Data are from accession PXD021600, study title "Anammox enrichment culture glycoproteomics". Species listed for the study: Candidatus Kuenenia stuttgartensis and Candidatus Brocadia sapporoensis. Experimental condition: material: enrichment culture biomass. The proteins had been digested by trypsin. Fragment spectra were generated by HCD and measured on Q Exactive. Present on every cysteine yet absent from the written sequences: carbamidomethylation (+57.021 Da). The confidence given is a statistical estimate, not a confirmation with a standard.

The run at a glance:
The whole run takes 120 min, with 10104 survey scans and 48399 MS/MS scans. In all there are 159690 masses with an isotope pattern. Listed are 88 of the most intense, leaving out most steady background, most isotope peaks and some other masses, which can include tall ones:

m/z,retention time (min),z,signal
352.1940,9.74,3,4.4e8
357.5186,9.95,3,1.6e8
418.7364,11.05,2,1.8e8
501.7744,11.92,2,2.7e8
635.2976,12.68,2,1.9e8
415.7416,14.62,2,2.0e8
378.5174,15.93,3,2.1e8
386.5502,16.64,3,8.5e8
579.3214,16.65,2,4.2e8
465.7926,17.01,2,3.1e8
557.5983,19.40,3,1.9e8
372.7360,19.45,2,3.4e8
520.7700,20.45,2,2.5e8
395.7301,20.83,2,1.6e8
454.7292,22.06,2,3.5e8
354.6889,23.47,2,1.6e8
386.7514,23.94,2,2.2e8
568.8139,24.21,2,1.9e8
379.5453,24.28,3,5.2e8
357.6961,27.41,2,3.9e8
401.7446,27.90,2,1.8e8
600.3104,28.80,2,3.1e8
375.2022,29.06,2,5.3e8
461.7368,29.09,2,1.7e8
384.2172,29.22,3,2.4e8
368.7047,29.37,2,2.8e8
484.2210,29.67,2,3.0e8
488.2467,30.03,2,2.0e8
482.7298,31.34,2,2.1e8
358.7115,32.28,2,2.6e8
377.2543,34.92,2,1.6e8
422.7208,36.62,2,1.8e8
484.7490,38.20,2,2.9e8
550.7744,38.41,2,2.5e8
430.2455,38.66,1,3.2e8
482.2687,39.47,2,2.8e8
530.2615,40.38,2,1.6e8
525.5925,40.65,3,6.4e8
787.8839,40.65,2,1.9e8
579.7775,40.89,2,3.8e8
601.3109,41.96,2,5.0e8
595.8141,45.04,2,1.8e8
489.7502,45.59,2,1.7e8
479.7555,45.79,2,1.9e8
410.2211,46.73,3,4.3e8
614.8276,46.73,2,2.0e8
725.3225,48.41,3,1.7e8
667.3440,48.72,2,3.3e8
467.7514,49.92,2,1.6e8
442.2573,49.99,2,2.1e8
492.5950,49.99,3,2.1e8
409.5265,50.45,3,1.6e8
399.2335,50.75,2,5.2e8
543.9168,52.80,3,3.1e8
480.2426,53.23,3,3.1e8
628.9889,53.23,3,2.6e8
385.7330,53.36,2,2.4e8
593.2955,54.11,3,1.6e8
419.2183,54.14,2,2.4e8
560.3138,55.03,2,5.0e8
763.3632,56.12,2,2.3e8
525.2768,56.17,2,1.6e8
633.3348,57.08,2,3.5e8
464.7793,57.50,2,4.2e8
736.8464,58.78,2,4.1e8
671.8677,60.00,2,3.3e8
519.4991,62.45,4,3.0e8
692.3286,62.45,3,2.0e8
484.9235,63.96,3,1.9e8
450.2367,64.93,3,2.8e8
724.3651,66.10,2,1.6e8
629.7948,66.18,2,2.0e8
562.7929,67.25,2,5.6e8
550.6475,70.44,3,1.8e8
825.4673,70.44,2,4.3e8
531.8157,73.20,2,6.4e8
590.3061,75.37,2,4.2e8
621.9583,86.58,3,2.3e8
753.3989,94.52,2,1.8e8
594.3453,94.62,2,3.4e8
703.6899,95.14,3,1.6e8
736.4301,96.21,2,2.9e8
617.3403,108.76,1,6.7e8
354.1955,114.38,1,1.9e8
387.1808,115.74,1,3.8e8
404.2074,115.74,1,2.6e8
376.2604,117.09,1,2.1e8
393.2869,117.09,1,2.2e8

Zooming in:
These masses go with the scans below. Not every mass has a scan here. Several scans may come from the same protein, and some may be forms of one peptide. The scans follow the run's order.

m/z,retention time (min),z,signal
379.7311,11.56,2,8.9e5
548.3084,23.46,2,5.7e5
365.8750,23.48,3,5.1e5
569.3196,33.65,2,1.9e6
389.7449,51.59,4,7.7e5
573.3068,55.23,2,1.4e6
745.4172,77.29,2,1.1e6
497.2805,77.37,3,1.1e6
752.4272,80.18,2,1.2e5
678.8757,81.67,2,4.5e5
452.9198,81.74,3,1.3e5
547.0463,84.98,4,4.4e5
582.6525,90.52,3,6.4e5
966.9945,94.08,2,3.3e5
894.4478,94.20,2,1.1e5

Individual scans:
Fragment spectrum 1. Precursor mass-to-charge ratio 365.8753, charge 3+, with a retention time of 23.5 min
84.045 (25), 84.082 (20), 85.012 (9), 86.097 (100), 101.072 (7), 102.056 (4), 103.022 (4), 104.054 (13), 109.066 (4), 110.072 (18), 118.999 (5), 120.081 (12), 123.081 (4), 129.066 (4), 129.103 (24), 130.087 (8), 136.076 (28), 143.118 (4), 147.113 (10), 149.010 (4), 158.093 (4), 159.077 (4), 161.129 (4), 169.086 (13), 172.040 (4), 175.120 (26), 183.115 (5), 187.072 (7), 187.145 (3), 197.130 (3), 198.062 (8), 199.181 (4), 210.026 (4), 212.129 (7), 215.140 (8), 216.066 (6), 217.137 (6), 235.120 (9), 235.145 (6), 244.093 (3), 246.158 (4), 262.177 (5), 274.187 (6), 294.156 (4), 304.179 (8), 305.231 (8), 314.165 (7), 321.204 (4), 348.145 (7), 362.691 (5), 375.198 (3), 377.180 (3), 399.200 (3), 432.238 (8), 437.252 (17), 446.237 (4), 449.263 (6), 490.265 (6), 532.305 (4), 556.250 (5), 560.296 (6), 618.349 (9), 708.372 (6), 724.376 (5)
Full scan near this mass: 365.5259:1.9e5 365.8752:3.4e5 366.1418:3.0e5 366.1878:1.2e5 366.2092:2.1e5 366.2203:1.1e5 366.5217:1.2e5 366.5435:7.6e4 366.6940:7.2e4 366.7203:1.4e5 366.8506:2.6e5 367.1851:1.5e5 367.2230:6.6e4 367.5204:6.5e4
Interpretation: RFQQVYVR (0.99)
Ions assigned:
84.045 25 immonium Q-NH3
84.082 20 none
85.012 9 none
86.097 100 none
101.072 7 immonium Q
102.056 4 none
103.022 4 none
104.054 13 none
109.066 4 none
110.072 18 none
118.999 5 none
120.081 12 immonium F
123.081 4 none
129.066 4 none
129.103 24 none
130.087 8 none
136.076 28 immonium Y
143.118 4 none
147.113 10 none
149.010 4 none
158.093 4 y1-NH3
159.077 4 none
161.129 4 none
169.086 13 none
172.040 4 none
175.120 26 y1
183.115 5 none
187.072 7 none
187.145 3 none
197.130 3 none
198.062 8 none
199.181 4 none
210.026 4 none
212.129 7 none
215.140 8 none
216.066 6 none
217.137 6 none
235.120 9 none
235.145 6 none
244.093 3 none
246.158 4 none
262.177 5 none
274.187 6 y2
294.156 4 none
304.179 8 b2
305.231 8 none
314.165 7 none
321.204 4 none
348.145 7 none
362.691 5 none
375.198 3 none
377.180 3 none
399.200 3 none
432.238 8 b3
437.252 17 y3
446.237 4 none
449.263 6 none
490.265 6 none
532.305 4 a4
556.250 5 none
560.296 6 b4
618.349 9 none
708.372 6 none
724.376 5 none

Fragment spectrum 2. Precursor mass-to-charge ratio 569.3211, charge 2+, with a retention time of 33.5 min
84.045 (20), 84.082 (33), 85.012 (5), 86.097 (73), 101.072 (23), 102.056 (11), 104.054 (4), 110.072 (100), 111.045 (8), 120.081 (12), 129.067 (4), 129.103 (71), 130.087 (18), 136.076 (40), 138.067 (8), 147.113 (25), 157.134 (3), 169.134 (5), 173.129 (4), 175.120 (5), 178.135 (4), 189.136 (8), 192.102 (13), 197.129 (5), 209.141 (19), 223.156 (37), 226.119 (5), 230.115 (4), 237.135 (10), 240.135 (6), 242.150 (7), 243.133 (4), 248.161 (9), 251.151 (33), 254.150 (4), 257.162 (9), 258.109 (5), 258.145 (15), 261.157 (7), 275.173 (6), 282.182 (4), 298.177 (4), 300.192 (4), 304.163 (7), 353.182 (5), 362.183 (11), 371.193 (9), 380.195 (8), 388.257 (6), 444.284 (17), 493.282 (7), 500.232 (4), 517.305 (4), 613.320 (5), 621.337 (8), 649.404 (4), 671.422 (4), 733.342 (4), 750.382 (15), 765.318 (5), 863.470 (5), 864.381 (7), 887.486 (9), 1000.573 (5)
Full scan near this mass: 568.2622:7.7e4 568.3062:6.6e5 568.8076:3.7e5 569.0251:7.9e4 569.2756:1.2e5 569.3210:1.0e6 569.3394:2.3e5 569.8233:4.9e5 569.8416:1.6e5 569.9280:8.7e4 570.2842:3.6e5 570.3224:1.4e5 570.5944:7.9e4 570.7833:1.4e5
Interpretation: HLELQELQK (0.99)
Ions assigned:
84.045 20 immonium E-H2O
84.082 33 immonium K-NH3
85.012 5 none
86.097 73 immonium L/I
101.072 23 immonium Q
102.056 11 immonium E
104.054 4 none
110.072 100 immonium H
111.045 8 none
120.081 12 none
129.067 4 none
129.103 71 y1-H2O
130.087 18 y1-NH3
136.076 40 none
138.067 8 none
147.113 25 y1
157.134 3 none
169.134 5 none
173.129 4 none
175.120 5 none
178.135 4 none
189.136 8 none
192.102 13 none
197.129 5 none
209.141 19 none
223.156 37 a2
226.119 5 none
230.115 4 QE-CO internal
237.135 10 none
240.135 6 none
242.150 7 LQ internal
243.133 4 LE internal
248.161 9 none
251.151 33 b2
254.150 4 none
257.162 9 y2-H2O
258.109 5 QE internal
258.145 15 y2-NH3
261.157 7 none
275.173 6 y2
282.182 4 none
298.177 4 none
300.192 4 none
304.163 7 none
353.182 5 ELQ-H2O internal
362.183 11 b3-H2O
371.193 9 ELQ internal
380.195 8 b3
388.257 6 y3
444.284 17 none
493.282 7 b4
500.232 4 none
517.305 4 y4
613.320 5 none
621.337 8 b5
649.404 4 none
671.422 4 none
733.342 4 none
750.382 15 b6
765.318 5 none
863.470 5 b7
864.381 7 none
887.486 9 y7
1000.573 5 y8

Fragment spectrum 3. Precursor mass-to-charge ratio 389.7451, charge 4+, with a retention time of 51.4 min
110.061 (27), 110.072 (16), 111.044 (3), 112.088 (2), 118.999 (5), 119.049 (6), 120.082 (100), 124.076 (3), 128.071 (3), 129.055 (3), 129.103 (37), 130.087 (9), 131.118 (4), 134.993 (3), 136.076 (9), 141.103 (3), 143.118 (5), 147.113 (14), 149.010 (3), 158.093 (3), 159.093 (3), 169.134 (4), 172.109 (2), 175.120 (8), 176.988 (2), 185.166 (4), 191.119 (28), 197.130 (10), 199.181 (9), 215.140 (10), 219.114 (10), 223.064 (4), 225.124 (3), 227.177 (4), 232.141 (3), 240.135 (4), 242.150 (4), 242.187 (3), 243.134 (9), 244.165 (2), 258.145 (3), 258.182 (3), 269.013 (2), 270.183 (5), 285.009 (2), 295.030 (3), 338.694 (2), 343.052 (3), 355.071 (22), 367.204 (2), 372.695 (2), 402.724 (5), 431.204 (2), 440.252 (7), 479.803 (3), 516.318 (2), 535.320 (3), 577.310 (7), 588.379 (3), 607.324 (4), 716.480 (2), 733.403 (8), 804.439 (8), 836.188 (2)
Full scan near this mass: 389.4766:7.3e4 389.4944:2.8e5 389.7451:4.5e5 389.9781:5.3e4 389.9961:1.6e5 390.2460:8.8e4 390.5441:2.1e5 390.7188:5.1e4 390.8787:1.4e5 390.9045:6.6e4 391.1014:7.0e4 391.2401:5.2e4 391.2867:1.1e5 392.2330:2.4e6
Interpretation: ILQLEIEKEALKK selected as M+1 (0.70) or another sequence or form (0.30)
Ions assigned:
110.061 27 none
110.072 16 none
111.044 3 none
112.088 2 none
118.999 5 none
119.049 6 none
120.082 100 none
124.076 3 none
128.071 3 none
129.055 3 none
129.103 37 y1-H2O
130.087 9 y1-NH3
131.118 4 none
134.993 3 none
136.076 9 none
141.103 3 none
143.118 5 none
147.113 14 y1
149.010 3 none
158.093 3 none
159.093 3 none
169.134 4 none
172.109 2 none
175.120 8 none
176.988 2 none
185.166 4 none
191.119 28 none
197.130 10 none
199.181 9 a2
215.140 10 none
219.114 10 none
223.064 4 none
225.124 3 none
227.177 4 b2
232.141 3 none
240.135 4 none
242.150 4 none
242.187 3 none
243.134 9 none
244.165 2 none
258.145 3 none
258.182 3 y2-NH3
269.013 2 none
270.183 5 none
285.009 2 none
295.030 3 none
338.694 2 none
343.052 3 none
355.071 22 none
367.204 2 none
372.695 2 none
402.724 5 none
431.204 2 none
440.252 7 none
479.803 3 y8^2+
516.318 2 none
535.320 3 y9-H2O^2+
577.310 7 none
588.379 3 y5
607.324 4 none
716.480 2 y6
733.403 8 none
804.439 8 none
836.188 2 none

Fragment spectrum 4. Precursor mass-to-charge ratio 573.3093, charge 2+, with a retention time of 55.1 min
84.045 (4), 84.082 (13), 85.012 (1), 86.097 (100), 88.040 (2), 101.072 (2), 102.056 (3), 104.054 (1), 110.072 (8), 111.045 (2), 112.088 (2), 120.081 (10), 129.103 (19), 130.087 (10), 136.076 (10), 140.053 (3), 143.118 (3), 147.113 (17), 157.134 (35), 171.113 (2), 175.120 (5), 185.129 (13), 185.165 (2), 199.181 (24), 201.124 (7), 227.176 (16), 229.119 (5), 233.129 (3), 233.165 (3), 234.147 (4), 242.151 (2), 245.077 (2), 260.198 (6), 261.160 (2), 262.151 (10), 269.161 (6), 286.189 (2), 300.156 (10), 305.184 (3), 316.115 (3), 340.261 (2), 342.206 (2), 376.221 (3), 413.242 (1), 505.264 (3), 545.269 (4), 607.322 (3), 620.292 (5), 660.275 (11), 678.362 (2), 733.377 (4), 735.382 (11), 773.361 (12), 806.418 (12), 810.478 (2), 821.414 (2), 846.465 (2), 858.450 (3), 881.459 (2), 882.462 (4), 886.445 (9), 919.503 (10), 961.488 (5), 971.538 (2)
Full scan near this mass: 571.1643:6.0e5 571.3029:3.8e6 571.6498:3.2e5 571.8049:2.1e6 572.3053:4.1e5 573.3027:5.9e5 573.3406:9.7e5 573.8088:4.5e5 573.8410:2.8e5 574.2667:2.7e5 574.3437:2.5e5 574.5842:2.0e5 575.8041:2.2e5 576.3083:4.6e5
Interpretation: AIDLIDEAASK (0.99)
Ions assigned:
84.045 4 immonium E-H2O
84.082 13 immonium K-NH3
85.012 1 none
86.097 100 immonium L/I
88.040 2 immonium D
101.072 2 none
102.056 3 immonium E
104.054 1 none
110.072 8 none
111.045 2 none
112.088 2 none
120.081 10 none
129.103 19 y1-H2O
130.087 10 y1-NH3
136.076 10 none
140.053 3 none
143.118 3 none
147.113 17 y1
157.134 35 a2
171.113 2 none
175.120 5 none
185.129 13 b2
185.165 2 none
199.181 24 LI-CO internal
201.124 7 ID-CO internal
227.176 16 LI internal
229.119 5 ID internal
233.129 3 none
233.165 3 none
234.147 4 y2
242.151 2 none
245.077 2 DE internal
260.198 6 none
261.160 2 none
262.151 10 none
269.161 6 none
286.189 2 none
300.156 10 b3
305.184 3 y3
316.115 3 DEA internal
340.261 2 none
342.206 2 IDL internal
376.221 3 y4
413.242 1 b4
505.264 3 y5
545.269 4 none
607.322 3 none
620.292 5 y6
660.275 11 none
678.362 2 none
733.377 4 y7
735.382 11 none
773.361 12 none
806.418 12 none
810.478 2 none
821.414 2 none
846.465 2 y8
858.450 3 none
881.459 2 none
882.462 4 none
886.445 9 none
919.503 10 none
961.488 5 y9
971.538 2 none

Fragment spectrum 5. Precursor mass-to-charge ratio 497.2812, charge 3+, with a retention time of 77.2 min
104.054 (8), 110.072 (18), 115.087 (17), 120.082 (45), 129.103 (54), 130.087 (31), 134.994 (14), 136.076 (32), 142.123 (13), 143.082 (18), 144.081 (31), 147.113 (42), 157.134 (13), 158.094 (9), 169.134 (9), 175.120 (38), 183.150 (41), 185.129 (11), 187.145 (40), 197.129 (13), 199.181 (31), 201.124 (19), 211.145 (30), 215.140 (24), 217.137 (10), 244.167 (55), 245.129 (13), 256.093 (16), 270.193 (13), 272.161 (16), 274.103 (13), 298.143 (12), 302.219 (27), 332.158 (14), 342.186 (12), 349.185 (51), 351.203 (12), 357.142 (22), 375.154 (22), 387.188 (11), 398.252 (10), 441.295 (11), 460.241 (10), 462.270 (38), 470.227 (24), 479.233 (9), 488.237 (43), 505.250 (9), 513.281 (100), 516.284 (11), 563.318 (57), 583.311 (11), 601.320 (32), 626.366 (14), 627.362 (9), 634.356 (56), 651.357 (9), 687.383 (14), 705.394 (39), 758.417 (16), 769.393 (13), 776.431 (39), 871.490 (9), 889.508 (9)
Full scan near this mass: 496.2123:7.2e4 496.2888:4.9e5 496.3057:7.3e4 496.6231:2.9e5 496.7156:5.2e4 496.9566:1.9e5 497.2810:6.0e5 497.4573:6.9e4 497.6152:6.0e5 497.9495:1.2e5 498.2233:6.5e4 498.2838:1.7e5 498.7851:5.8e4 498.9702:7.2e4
Interpretation: ITDSAIIAAATLSSR (0.99)
Ions assigned:
104.054 8 none
110.072 18 none
115.087 17 none
120.082 45 none
129.103 54 none
130.087 31 none
134.994 14 none
136.076 32 none
142.123 13 none
143.082 18 none
144.081 31 none
147.113 42 none
157.134 13 none
158.094 9 y1-NH3
169.134 9 none
175.120 38 y1
183.150 41 none
185.129 11 none
187.145 40 a2
197.129 13 b2-H2O
199.181 31 none
201.124 19 none
211.145 30 none
215.140 24 b2
217.137 10 none
244.167 55 none
245.129 13 y2-NH3
256.093 16 DSA-H2O internal
270.193 13 none
272.161 16 SAI internal
274.103 13 DSA internal
298.143 12 none
302.219 27 none
332.158 14 y3-NH3
342.186 12 none
349.185 51 y3
351.203 12 none
357.142 22 none
375.154 22 TDSA internal
387.188 11 DSAI internal
398.252 10 none
441.295 11 none
460.241 10 a5
462.270 38 y4
470.227 24 b5-H2O
479.233 9 none
488.237 43 b5
505.250 9 none
513.281 100 none
516.284 11 none
563.318 57 y5
583.311 11 b6-H2O
601.320 32 b6
626.366 14 none
627.362 9 none
634.356 56 y6
651.357 9 none
687.383 14 y7-H2O
705.394 39 y7
758.417 16 y8-H2O
769.393 13 none
776.431 39 y8
871.490 9 none
889.508 9 y9
Probable co-eluting peptide: RLQDIPIMYLPK (3+, m/z 496.29): y1 147.113, y2 244.167, b2 270.193, b3 398.252, b4 513.281, b5 626.366, y5 651.357

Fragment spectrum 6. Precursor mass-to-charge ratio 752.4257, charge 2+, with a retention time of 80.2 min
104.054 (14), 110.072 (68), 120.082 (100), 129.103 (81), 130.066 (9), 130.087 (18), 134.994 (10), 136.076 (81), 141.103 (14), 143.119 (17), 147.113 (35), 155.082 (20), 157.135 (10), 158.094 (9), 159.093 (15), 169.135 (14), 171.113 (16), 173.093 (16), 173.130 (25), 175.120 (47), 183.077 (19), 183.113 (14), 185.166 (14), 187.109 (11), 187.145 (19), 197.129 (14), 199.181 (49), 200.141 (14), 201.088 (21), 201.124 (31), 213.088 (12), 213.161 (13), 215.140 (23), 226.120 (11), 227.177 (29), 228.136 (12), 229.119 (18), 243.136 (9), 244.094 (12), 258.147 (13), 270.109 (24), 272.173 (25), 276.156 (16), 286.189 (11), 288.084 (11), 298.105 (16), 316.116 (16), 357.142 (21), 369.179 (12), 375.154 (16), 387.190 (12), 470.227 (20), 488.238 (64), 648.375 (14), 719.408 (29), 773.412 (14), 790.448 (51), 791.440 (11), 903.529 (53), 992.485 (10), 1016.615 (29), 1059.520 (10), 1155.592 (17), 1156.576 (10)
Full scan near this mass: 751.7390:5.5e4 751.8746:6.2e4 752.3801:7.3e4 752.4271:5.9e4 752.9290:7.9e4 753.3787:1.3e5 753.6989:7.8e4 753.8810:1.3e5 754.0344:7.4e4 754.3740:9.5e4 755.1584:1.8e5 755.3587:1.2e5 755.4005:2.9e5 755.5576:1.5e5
Interpretation: unassigned

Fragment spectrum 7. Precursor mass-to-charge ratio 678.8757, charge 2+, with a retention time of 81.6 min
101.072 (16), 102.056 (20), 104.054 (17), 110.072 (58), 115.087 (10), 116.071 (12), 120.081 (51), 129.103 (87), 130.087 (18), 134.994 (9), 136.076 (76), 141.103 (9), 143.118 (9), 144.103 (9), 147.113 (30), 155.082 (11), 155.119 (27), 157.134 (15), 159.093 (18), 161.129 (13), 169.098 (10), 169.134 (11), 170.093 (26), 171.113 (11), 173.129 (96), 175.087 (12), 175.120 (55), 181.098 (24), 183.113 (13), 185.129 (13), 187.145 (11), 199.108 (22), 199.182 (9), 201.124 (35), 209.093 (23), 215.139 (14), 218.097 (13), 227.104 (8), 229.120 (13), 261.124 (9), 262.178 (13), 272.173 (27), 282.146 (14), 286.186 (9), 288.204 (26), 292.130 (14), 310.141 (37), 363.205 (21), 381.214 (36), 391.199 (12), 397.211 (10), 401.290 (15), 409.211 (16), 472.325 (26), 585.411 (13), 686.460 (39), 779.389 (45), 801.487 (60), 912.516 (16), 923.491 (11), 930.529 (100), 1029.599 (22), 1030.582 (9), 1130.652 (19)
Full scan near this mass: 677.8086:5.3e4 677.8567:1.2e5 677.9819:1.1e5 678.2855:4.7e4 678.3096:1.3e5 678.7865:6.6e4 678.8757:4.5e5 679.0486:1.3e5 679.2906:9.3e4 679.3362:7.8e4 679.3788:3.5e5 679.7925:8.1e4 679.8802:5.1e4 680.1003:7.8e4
Interpretation: EPTVEDTIAILR (0.99)
Ions assigned:
101.072 16 none
102.056 20 a1
104.054 17 none
110.072 58 none
115.087 10 none
116.071 12 none
120.081 51 none
129.103 87 none
130.087 18 none
134.994 9 none
136.076 76 none
141.103 9 none
143.118 9 none
144.103 9 none
147.113 30 none
155.082 11 none
155.119 27 none
157.134 15 none
159.093 18 none
161.129 13 none
169.098 10 none
169.134 11 none
170.093 26 none
171.113 11 none
173.129 96 none
175.087 12 none
175.120 55 y1
181.098 24 none
183.113 13 none
185.129 13 none
187.145 11 none
199.108 22 a2
199.182 9 none
201.124 35 none
209.093 23 b2-H2O
215.139 14 none
218.097 13 none
227.104 8 b2
229.120 13 none
261.124 9 none
262.178 13 none
272.173 27 none
282.146 14 none
286.186 9 none
288.204 26 y2
292.130 14 none
310.141 37 b3-H2O
363.205 21 none
381.214 36 none
391.199 12 none
397.211 10 none
401.290 15 y3
409.211 16 b4-H2O
472.325 26 y4
585.411 13 y5
686.460 39 y6
779.389 45 none
801.487 60 y7
912.516 16 y8-H2O
923.491 11 none
930.529 100 y8
1029.599 22 y9
1030.582 9 none
1130.652 19 y10

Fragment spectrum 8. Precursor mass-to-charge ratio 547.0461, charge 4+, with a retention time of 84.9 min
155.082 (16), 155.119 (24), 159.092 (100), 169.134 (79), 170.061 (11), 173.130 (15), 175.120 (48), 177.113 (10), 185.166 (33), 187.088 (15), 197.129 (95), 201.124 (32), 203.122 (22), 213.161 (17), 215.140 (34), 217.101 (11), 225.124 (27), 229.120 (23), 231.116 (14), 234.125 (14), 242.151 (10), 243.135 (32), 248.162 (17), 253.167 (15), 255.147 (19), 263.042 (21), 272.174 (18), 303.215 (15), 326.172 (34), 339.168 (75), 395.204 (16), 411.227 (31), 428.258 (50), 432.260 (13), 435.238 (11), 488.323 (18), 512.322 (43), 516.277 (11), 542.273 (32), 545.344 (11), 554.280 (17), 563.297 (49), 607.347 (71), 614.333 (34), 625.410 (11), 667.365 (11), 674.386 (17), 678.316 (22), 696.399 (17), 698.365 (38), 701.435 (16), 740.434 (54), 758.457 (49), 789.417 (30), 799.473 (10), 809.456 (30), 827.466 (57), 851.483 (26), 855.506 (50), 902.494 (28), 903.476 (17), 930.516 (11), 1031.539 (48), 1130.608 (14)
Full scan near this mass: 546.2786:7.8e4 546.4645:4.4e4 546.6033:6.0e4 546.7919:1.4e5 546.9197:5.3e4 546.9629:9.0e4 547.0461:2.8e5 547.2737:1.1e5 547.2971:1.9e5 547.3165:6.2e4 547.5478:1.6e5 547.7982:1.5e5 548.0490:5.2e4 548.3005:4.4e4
Interpretation: LRIEIDSMPVELDEIERK (0.99)
Ions assigned:
155.082 16 none
155.119 24 none
159.092 100 none
169.134 79 none
170.061 11 none
173.130 15 none
175.120 48 none
177.113 10 none
185.166 33 none
187.088 15 none
197.129 95 none
201.124 32 none
203.122 22 none
213.161 17 none
215.140 34 none
217.101 11 none
225.124 27 none
229.120 23 none
231.116 14 none
234.125 14 none
242.151 10 none
243.135 32 none
248.162 17 none
253.167 15 b2-NH3
255.147 19 none
263.042 21 none
272.174 18 none
303.215 15 y2
326.172 34 PVE internal
339.168 75 none
395.204 16 y6^2+
411.227 31 none
428.258 50 none
432.260 13 y3
435.238 11 none
488.323 18 none
512.322 43 b4
516.277 11 y8^2+
542.273 32 none
545.344 11 y4
554.280 17 none
563.297 49 none
607.347 71 none
614.333 34 y10^2+
625.410 11 b5
667.365 11 none
674.386 17 y5
678.316 22 none
696.399 17 none
698.365 38 none
701.435 16 none
740.434 54 b6
758.457 49 none
789.417 30 y6
799.473 10 a7
809.456 30 b7-H2O
827.466 57 b7
851.483 26 none
855.506 50 none
902.494 28 y7
903.476 17 none
930.516 11 none
1031.539 48 y8
1130.608 14 y9
Probable co-eluting peptide: AAVEEGILPGGGVSLLR (3+, m/z 546.65): y1 175.120, b3 242.151, y4 488.323, y7 701.435, y8 758.457, y9 855.506

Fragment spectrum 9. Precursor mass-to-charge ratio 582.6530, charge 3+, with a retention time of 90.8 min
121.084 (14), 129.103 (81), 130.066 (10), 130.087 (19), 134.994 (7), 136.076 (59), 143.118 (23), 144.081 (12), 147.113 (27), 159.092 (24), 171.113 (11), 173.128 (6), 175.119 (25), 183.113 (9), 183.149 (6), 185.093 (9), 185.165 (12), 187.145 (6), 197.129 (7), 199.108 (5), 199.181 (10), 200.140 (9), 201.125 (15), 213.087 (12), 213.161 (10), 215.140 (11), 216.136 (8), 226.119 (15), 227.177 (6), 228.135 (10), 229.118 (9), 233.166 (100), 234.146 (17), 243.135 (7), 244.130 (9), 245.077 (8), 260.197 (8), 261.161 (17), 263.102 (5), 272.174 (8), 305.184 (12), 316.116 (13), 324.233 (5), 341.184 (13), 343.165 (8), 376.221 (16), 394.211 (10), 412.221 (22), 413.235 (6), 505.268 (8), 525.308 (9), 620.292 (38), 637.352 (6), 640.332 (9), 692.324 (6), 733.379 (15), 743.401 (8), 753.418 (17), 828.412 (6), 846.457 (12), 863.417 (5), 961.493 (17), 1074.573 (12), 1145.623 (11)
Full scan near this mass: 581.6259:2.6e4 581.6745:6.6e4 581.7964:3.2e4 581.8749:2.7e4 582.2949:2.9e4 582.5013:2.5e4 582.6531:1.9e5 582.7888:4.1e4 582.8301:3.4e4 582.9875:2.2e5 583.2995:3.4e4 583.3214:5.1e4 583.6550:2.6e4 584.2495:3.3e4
Against scan 4, this peptide measures about 600.33 Da heavier. Shared peaks include that scan's y2, y3, y4, y5, y6, y7, y8 and y9.
Interpretation: FLPDKAIDLIDEAASK (0.99)
Ions assigned:
121.084 14 none
129.103 81 y1-H2O
130.066 10 none
130.087 19 y1-NH3
134.994 7 none
136.076 59 none
143.118 23 none
144.081 12 none
147.113 27 y1
159.092 24 none
171.113 11 none
173.128 6 none
175.119 25 none
183.113 9 none
183.149 6 none
185.093 9 none
185.165 12 none
187.145 6 none
197.129 7 none
199.108 5 none
199.181 10 none
200.140 9 none
201.125 15 none
213.087 12 none
213.161 10 none
215.140 11 none
216.136 8 y2-H2O
226.119 15 none
227.177 6 none
228.135 10 none
229.118 9 none
233.166 100 a2
234.146 17 y2
243.135 7 none
244.130 9 y5-H2O^2+
245.077 8 none
260.197 8 none
261.161 17 b2
263.102 5 none
272.174 8 none
305.184 12 y3
316.116 13 DEA internal
324.233 5 none
341.184 13 PDK internal
343.165 8 none
376.221 16 y4
394.211 10 none
412.221 22 PDKA internal
413.235 6 none
505.268 8 y5
525.308 9 PDKAI internal
620.292 38 y6
637.352 6 y12^2+
640.332 9 PDKAID internal
692.324 6 none
733.379 15 y7
743.401 8 y14^2+
753.418 17 none
828.412 6 none
846.457 12 y8
863.417 5 none
961.493 17 y9
1074.573 12 y10
1145.623 11 y11

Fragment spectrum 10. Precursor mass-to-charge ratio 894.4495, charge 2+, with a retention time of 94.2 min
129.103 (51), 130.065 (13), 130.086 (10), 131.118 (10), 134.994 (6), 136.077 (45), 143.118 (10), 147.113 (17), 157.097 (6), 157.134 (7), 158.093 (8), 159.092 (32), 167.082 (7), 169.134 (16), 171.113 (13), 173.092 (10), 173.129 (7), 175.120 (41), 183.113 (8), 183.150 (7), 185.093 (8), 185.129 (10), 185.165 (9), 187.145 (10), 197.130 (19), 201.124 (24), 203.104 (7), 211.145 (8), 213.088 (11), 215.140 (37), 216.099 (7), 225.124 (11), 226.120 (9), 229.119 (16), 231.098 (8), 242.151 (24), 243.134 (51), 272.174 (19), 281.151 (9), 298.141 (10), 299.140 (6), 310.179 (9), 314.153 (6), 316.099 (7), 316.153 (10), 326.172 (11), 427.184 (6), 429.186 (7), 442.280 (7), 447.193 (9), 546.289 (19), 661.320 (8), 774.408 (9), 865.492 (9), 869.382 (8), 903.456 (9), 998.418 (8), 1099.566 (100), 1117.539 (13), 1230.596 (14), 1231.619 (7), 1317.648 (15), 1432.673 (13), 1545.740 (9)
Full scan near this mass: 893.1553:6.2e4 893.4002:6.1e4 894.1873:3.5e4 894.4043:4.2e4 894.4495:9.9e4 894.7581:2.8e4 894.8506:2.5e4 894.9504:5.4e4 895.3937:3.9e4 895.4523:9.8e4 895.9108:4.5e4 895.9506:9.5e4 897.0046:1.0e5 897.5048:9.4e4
Interpretation: IEIDSMPVELDEIER (0.90)
Ions assigned:
129.103 51 none
130.065 13 none
130.086 10 none
131.118 10 none
134.994 6 none
136.077 45 none
143.118 10 none
147.113 17 none
157.097 6 none
157.134 7 none
158.093 8 y1-NH3
159.092 32 none
167.082 7 none
169.134 16 none
171.113 13 none
173.092 10 none
173.129 7 none
175.120 41 y1
183.113 8 none
183.150 7 none
185.093 8 none
185.129 10 none
185.165 9 none
187.145 10 none
197.130 19 none
201.124 24 none
203.104 7 none
211.145 8 none
213.088 11 none
215.140 37 a2
216.099 7 none
225.124 11 b2-H2O
226.120 9 none
229.119 16 none
231.098 8 none
242.151 24 none
243.134 51 b2
272.174 19 none
281.151 9 none
298.141 10 IDS-H2O internal
299.140 6 none
310.179 9 none
314.153 6 none
316.099 7 none
316.153 10 IDS internal
326.172 11 PVE internal
427.184 6 none
429.186 7 none
442.280 7 none
447.193 9 IDSM internal
546.289 19 y4
661.320 8 y5
774.408 9 y6
865.492 9 none
869.382 8 none
903.456 9 y7
998.418 8 none
1099.566 100 y9
1117.539 13 none
1230.596 14 y10
1231.619 7 none
1317.648 15 y11
1432.673 13 y12
1545.740 9 y13

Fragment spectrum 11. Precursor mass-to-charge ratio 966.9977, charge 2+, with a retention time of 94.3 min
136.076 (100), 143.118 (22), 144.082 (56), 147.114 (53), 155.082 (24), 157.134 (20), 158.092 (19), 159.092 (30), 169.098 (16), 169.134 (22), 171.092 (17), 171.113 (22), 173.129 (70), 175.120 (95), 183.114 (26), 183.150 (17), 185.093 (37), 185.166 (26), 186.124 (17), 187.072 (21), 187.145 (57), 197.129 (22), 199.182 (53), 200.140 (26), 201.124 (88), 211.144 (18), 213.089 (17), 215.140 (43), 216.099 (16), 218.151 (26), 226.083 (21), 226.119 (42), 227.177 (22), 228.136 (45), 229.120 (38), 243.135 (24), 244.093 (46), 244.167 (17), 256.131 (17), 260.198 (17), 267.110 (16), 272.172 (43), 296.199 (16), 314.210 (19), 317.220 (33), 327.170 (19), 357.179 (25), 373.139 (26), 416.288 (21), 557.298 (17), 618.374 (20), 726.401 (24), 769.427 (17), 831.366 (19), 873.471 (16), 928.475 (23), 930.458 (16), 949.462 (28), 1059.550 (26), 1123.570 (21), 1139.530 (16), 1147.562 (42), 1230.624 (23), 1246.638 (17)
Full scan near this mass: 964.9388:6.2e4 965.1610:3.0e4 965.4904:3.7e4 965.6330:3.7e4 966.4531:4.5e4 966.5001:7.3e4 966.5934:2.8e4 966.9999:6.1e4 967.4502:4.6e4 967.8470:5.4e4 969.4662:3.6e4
Interpretation: SLLNEEVGEDDIAMVVAK selected as M+1 (0.99)
Ions assigned:
136.076 100 none
143.118 22 none
144.082 56 none
147.114 53 y1
155.082 24 none
157.134 20 none
158.092 19 none
159.092 30 none
169.098 16 none
169.134 22 none
171.092 17 none
171.113 22 none
173.129 70 a2
175.120 95 none
183.114 26 b2-H2O
183.150 17 none
185.093 37 none
185.166 26 none
186.124 17 none
187.072 21 none
187.145 57 none
197.129 22 none
199.182 53 none
200.140 26 y2-H2O
201.124 88 b2
211.144 18 none
213.089 17 none
215.140 43 none
216.099 16 none
218.151 26 y2
226.083 21 none
226.119 42 none
227.177 22 none
228.136 45 none
229.120 38 none
243.135 24 none
244.093 46 none
244.167 17 none
256.131 17 none
260.198 17 none
267.110 16 none
272.172 43 none
296.199 16 b3-H2O
314.210 19 b3
317.220 33 y3
327.170 19 none
357.179 25 LNE internal
373.139 26 NEE internal
416.288 21 y4
557.298 17 b5
618.374 20 y6
726.401 24 none
769.427 17 none
831.366 19 none
873.471 16 none
928.475 23 none
930.458 16 none
949.462 28 none
1059.550 26 none
1123.570 21 none
1139.530 16 none
1147.562 42 y11
1230.624 23 none
1246.638 17 y12

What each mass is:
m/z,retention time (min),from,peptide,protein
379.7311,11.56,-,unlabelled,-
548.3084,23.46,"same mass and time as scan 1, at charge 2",RFQQVYVR,clpB
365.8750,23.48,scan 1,RFQQVYVR,clpB
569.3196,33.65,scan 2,HLELQELQK,clpB
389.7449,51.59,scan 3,ILQLEIEKEALKK selected as M+1 (uncertain),"clpB, if the peptide is right"
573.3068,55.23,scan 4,AIDLIDEAASK,clpB
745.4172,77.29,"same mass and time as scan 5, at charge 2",ITDSAIIAAATLSSR,clpB
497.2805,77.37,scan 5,ITDSAIIAAATLSSR,clpB
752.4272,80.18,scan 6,unlabelled,-
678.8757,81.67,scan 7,EPTVEDTIAILR,clpB
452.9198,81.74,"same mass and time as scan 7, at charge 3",EPTVEDTIAILR,clpB
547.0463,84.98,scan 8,LRIEIDSMPVELDEIERK,clpB
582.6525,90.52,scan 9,FLPDKAIDLIDEAASK,clpB
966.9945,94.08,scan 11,SLLNEEVGEDDIAMVVAK selected as M+1,clpB
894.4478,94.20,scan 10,IEIDSMPVELDEIER,clpB

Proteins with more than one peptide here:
- Scans 1, 2, 4, 5, 7, 8, 9, 10 and 11: 9 peptides of Chaperone protein ClpB (clpB, Q1PWY3, Kuenenia stuttgartiensis). These scans cover residues 335-354, 368-382, 388-421, 520-528 and 531-548 of its 864 residues. Scan 3 may belong here too.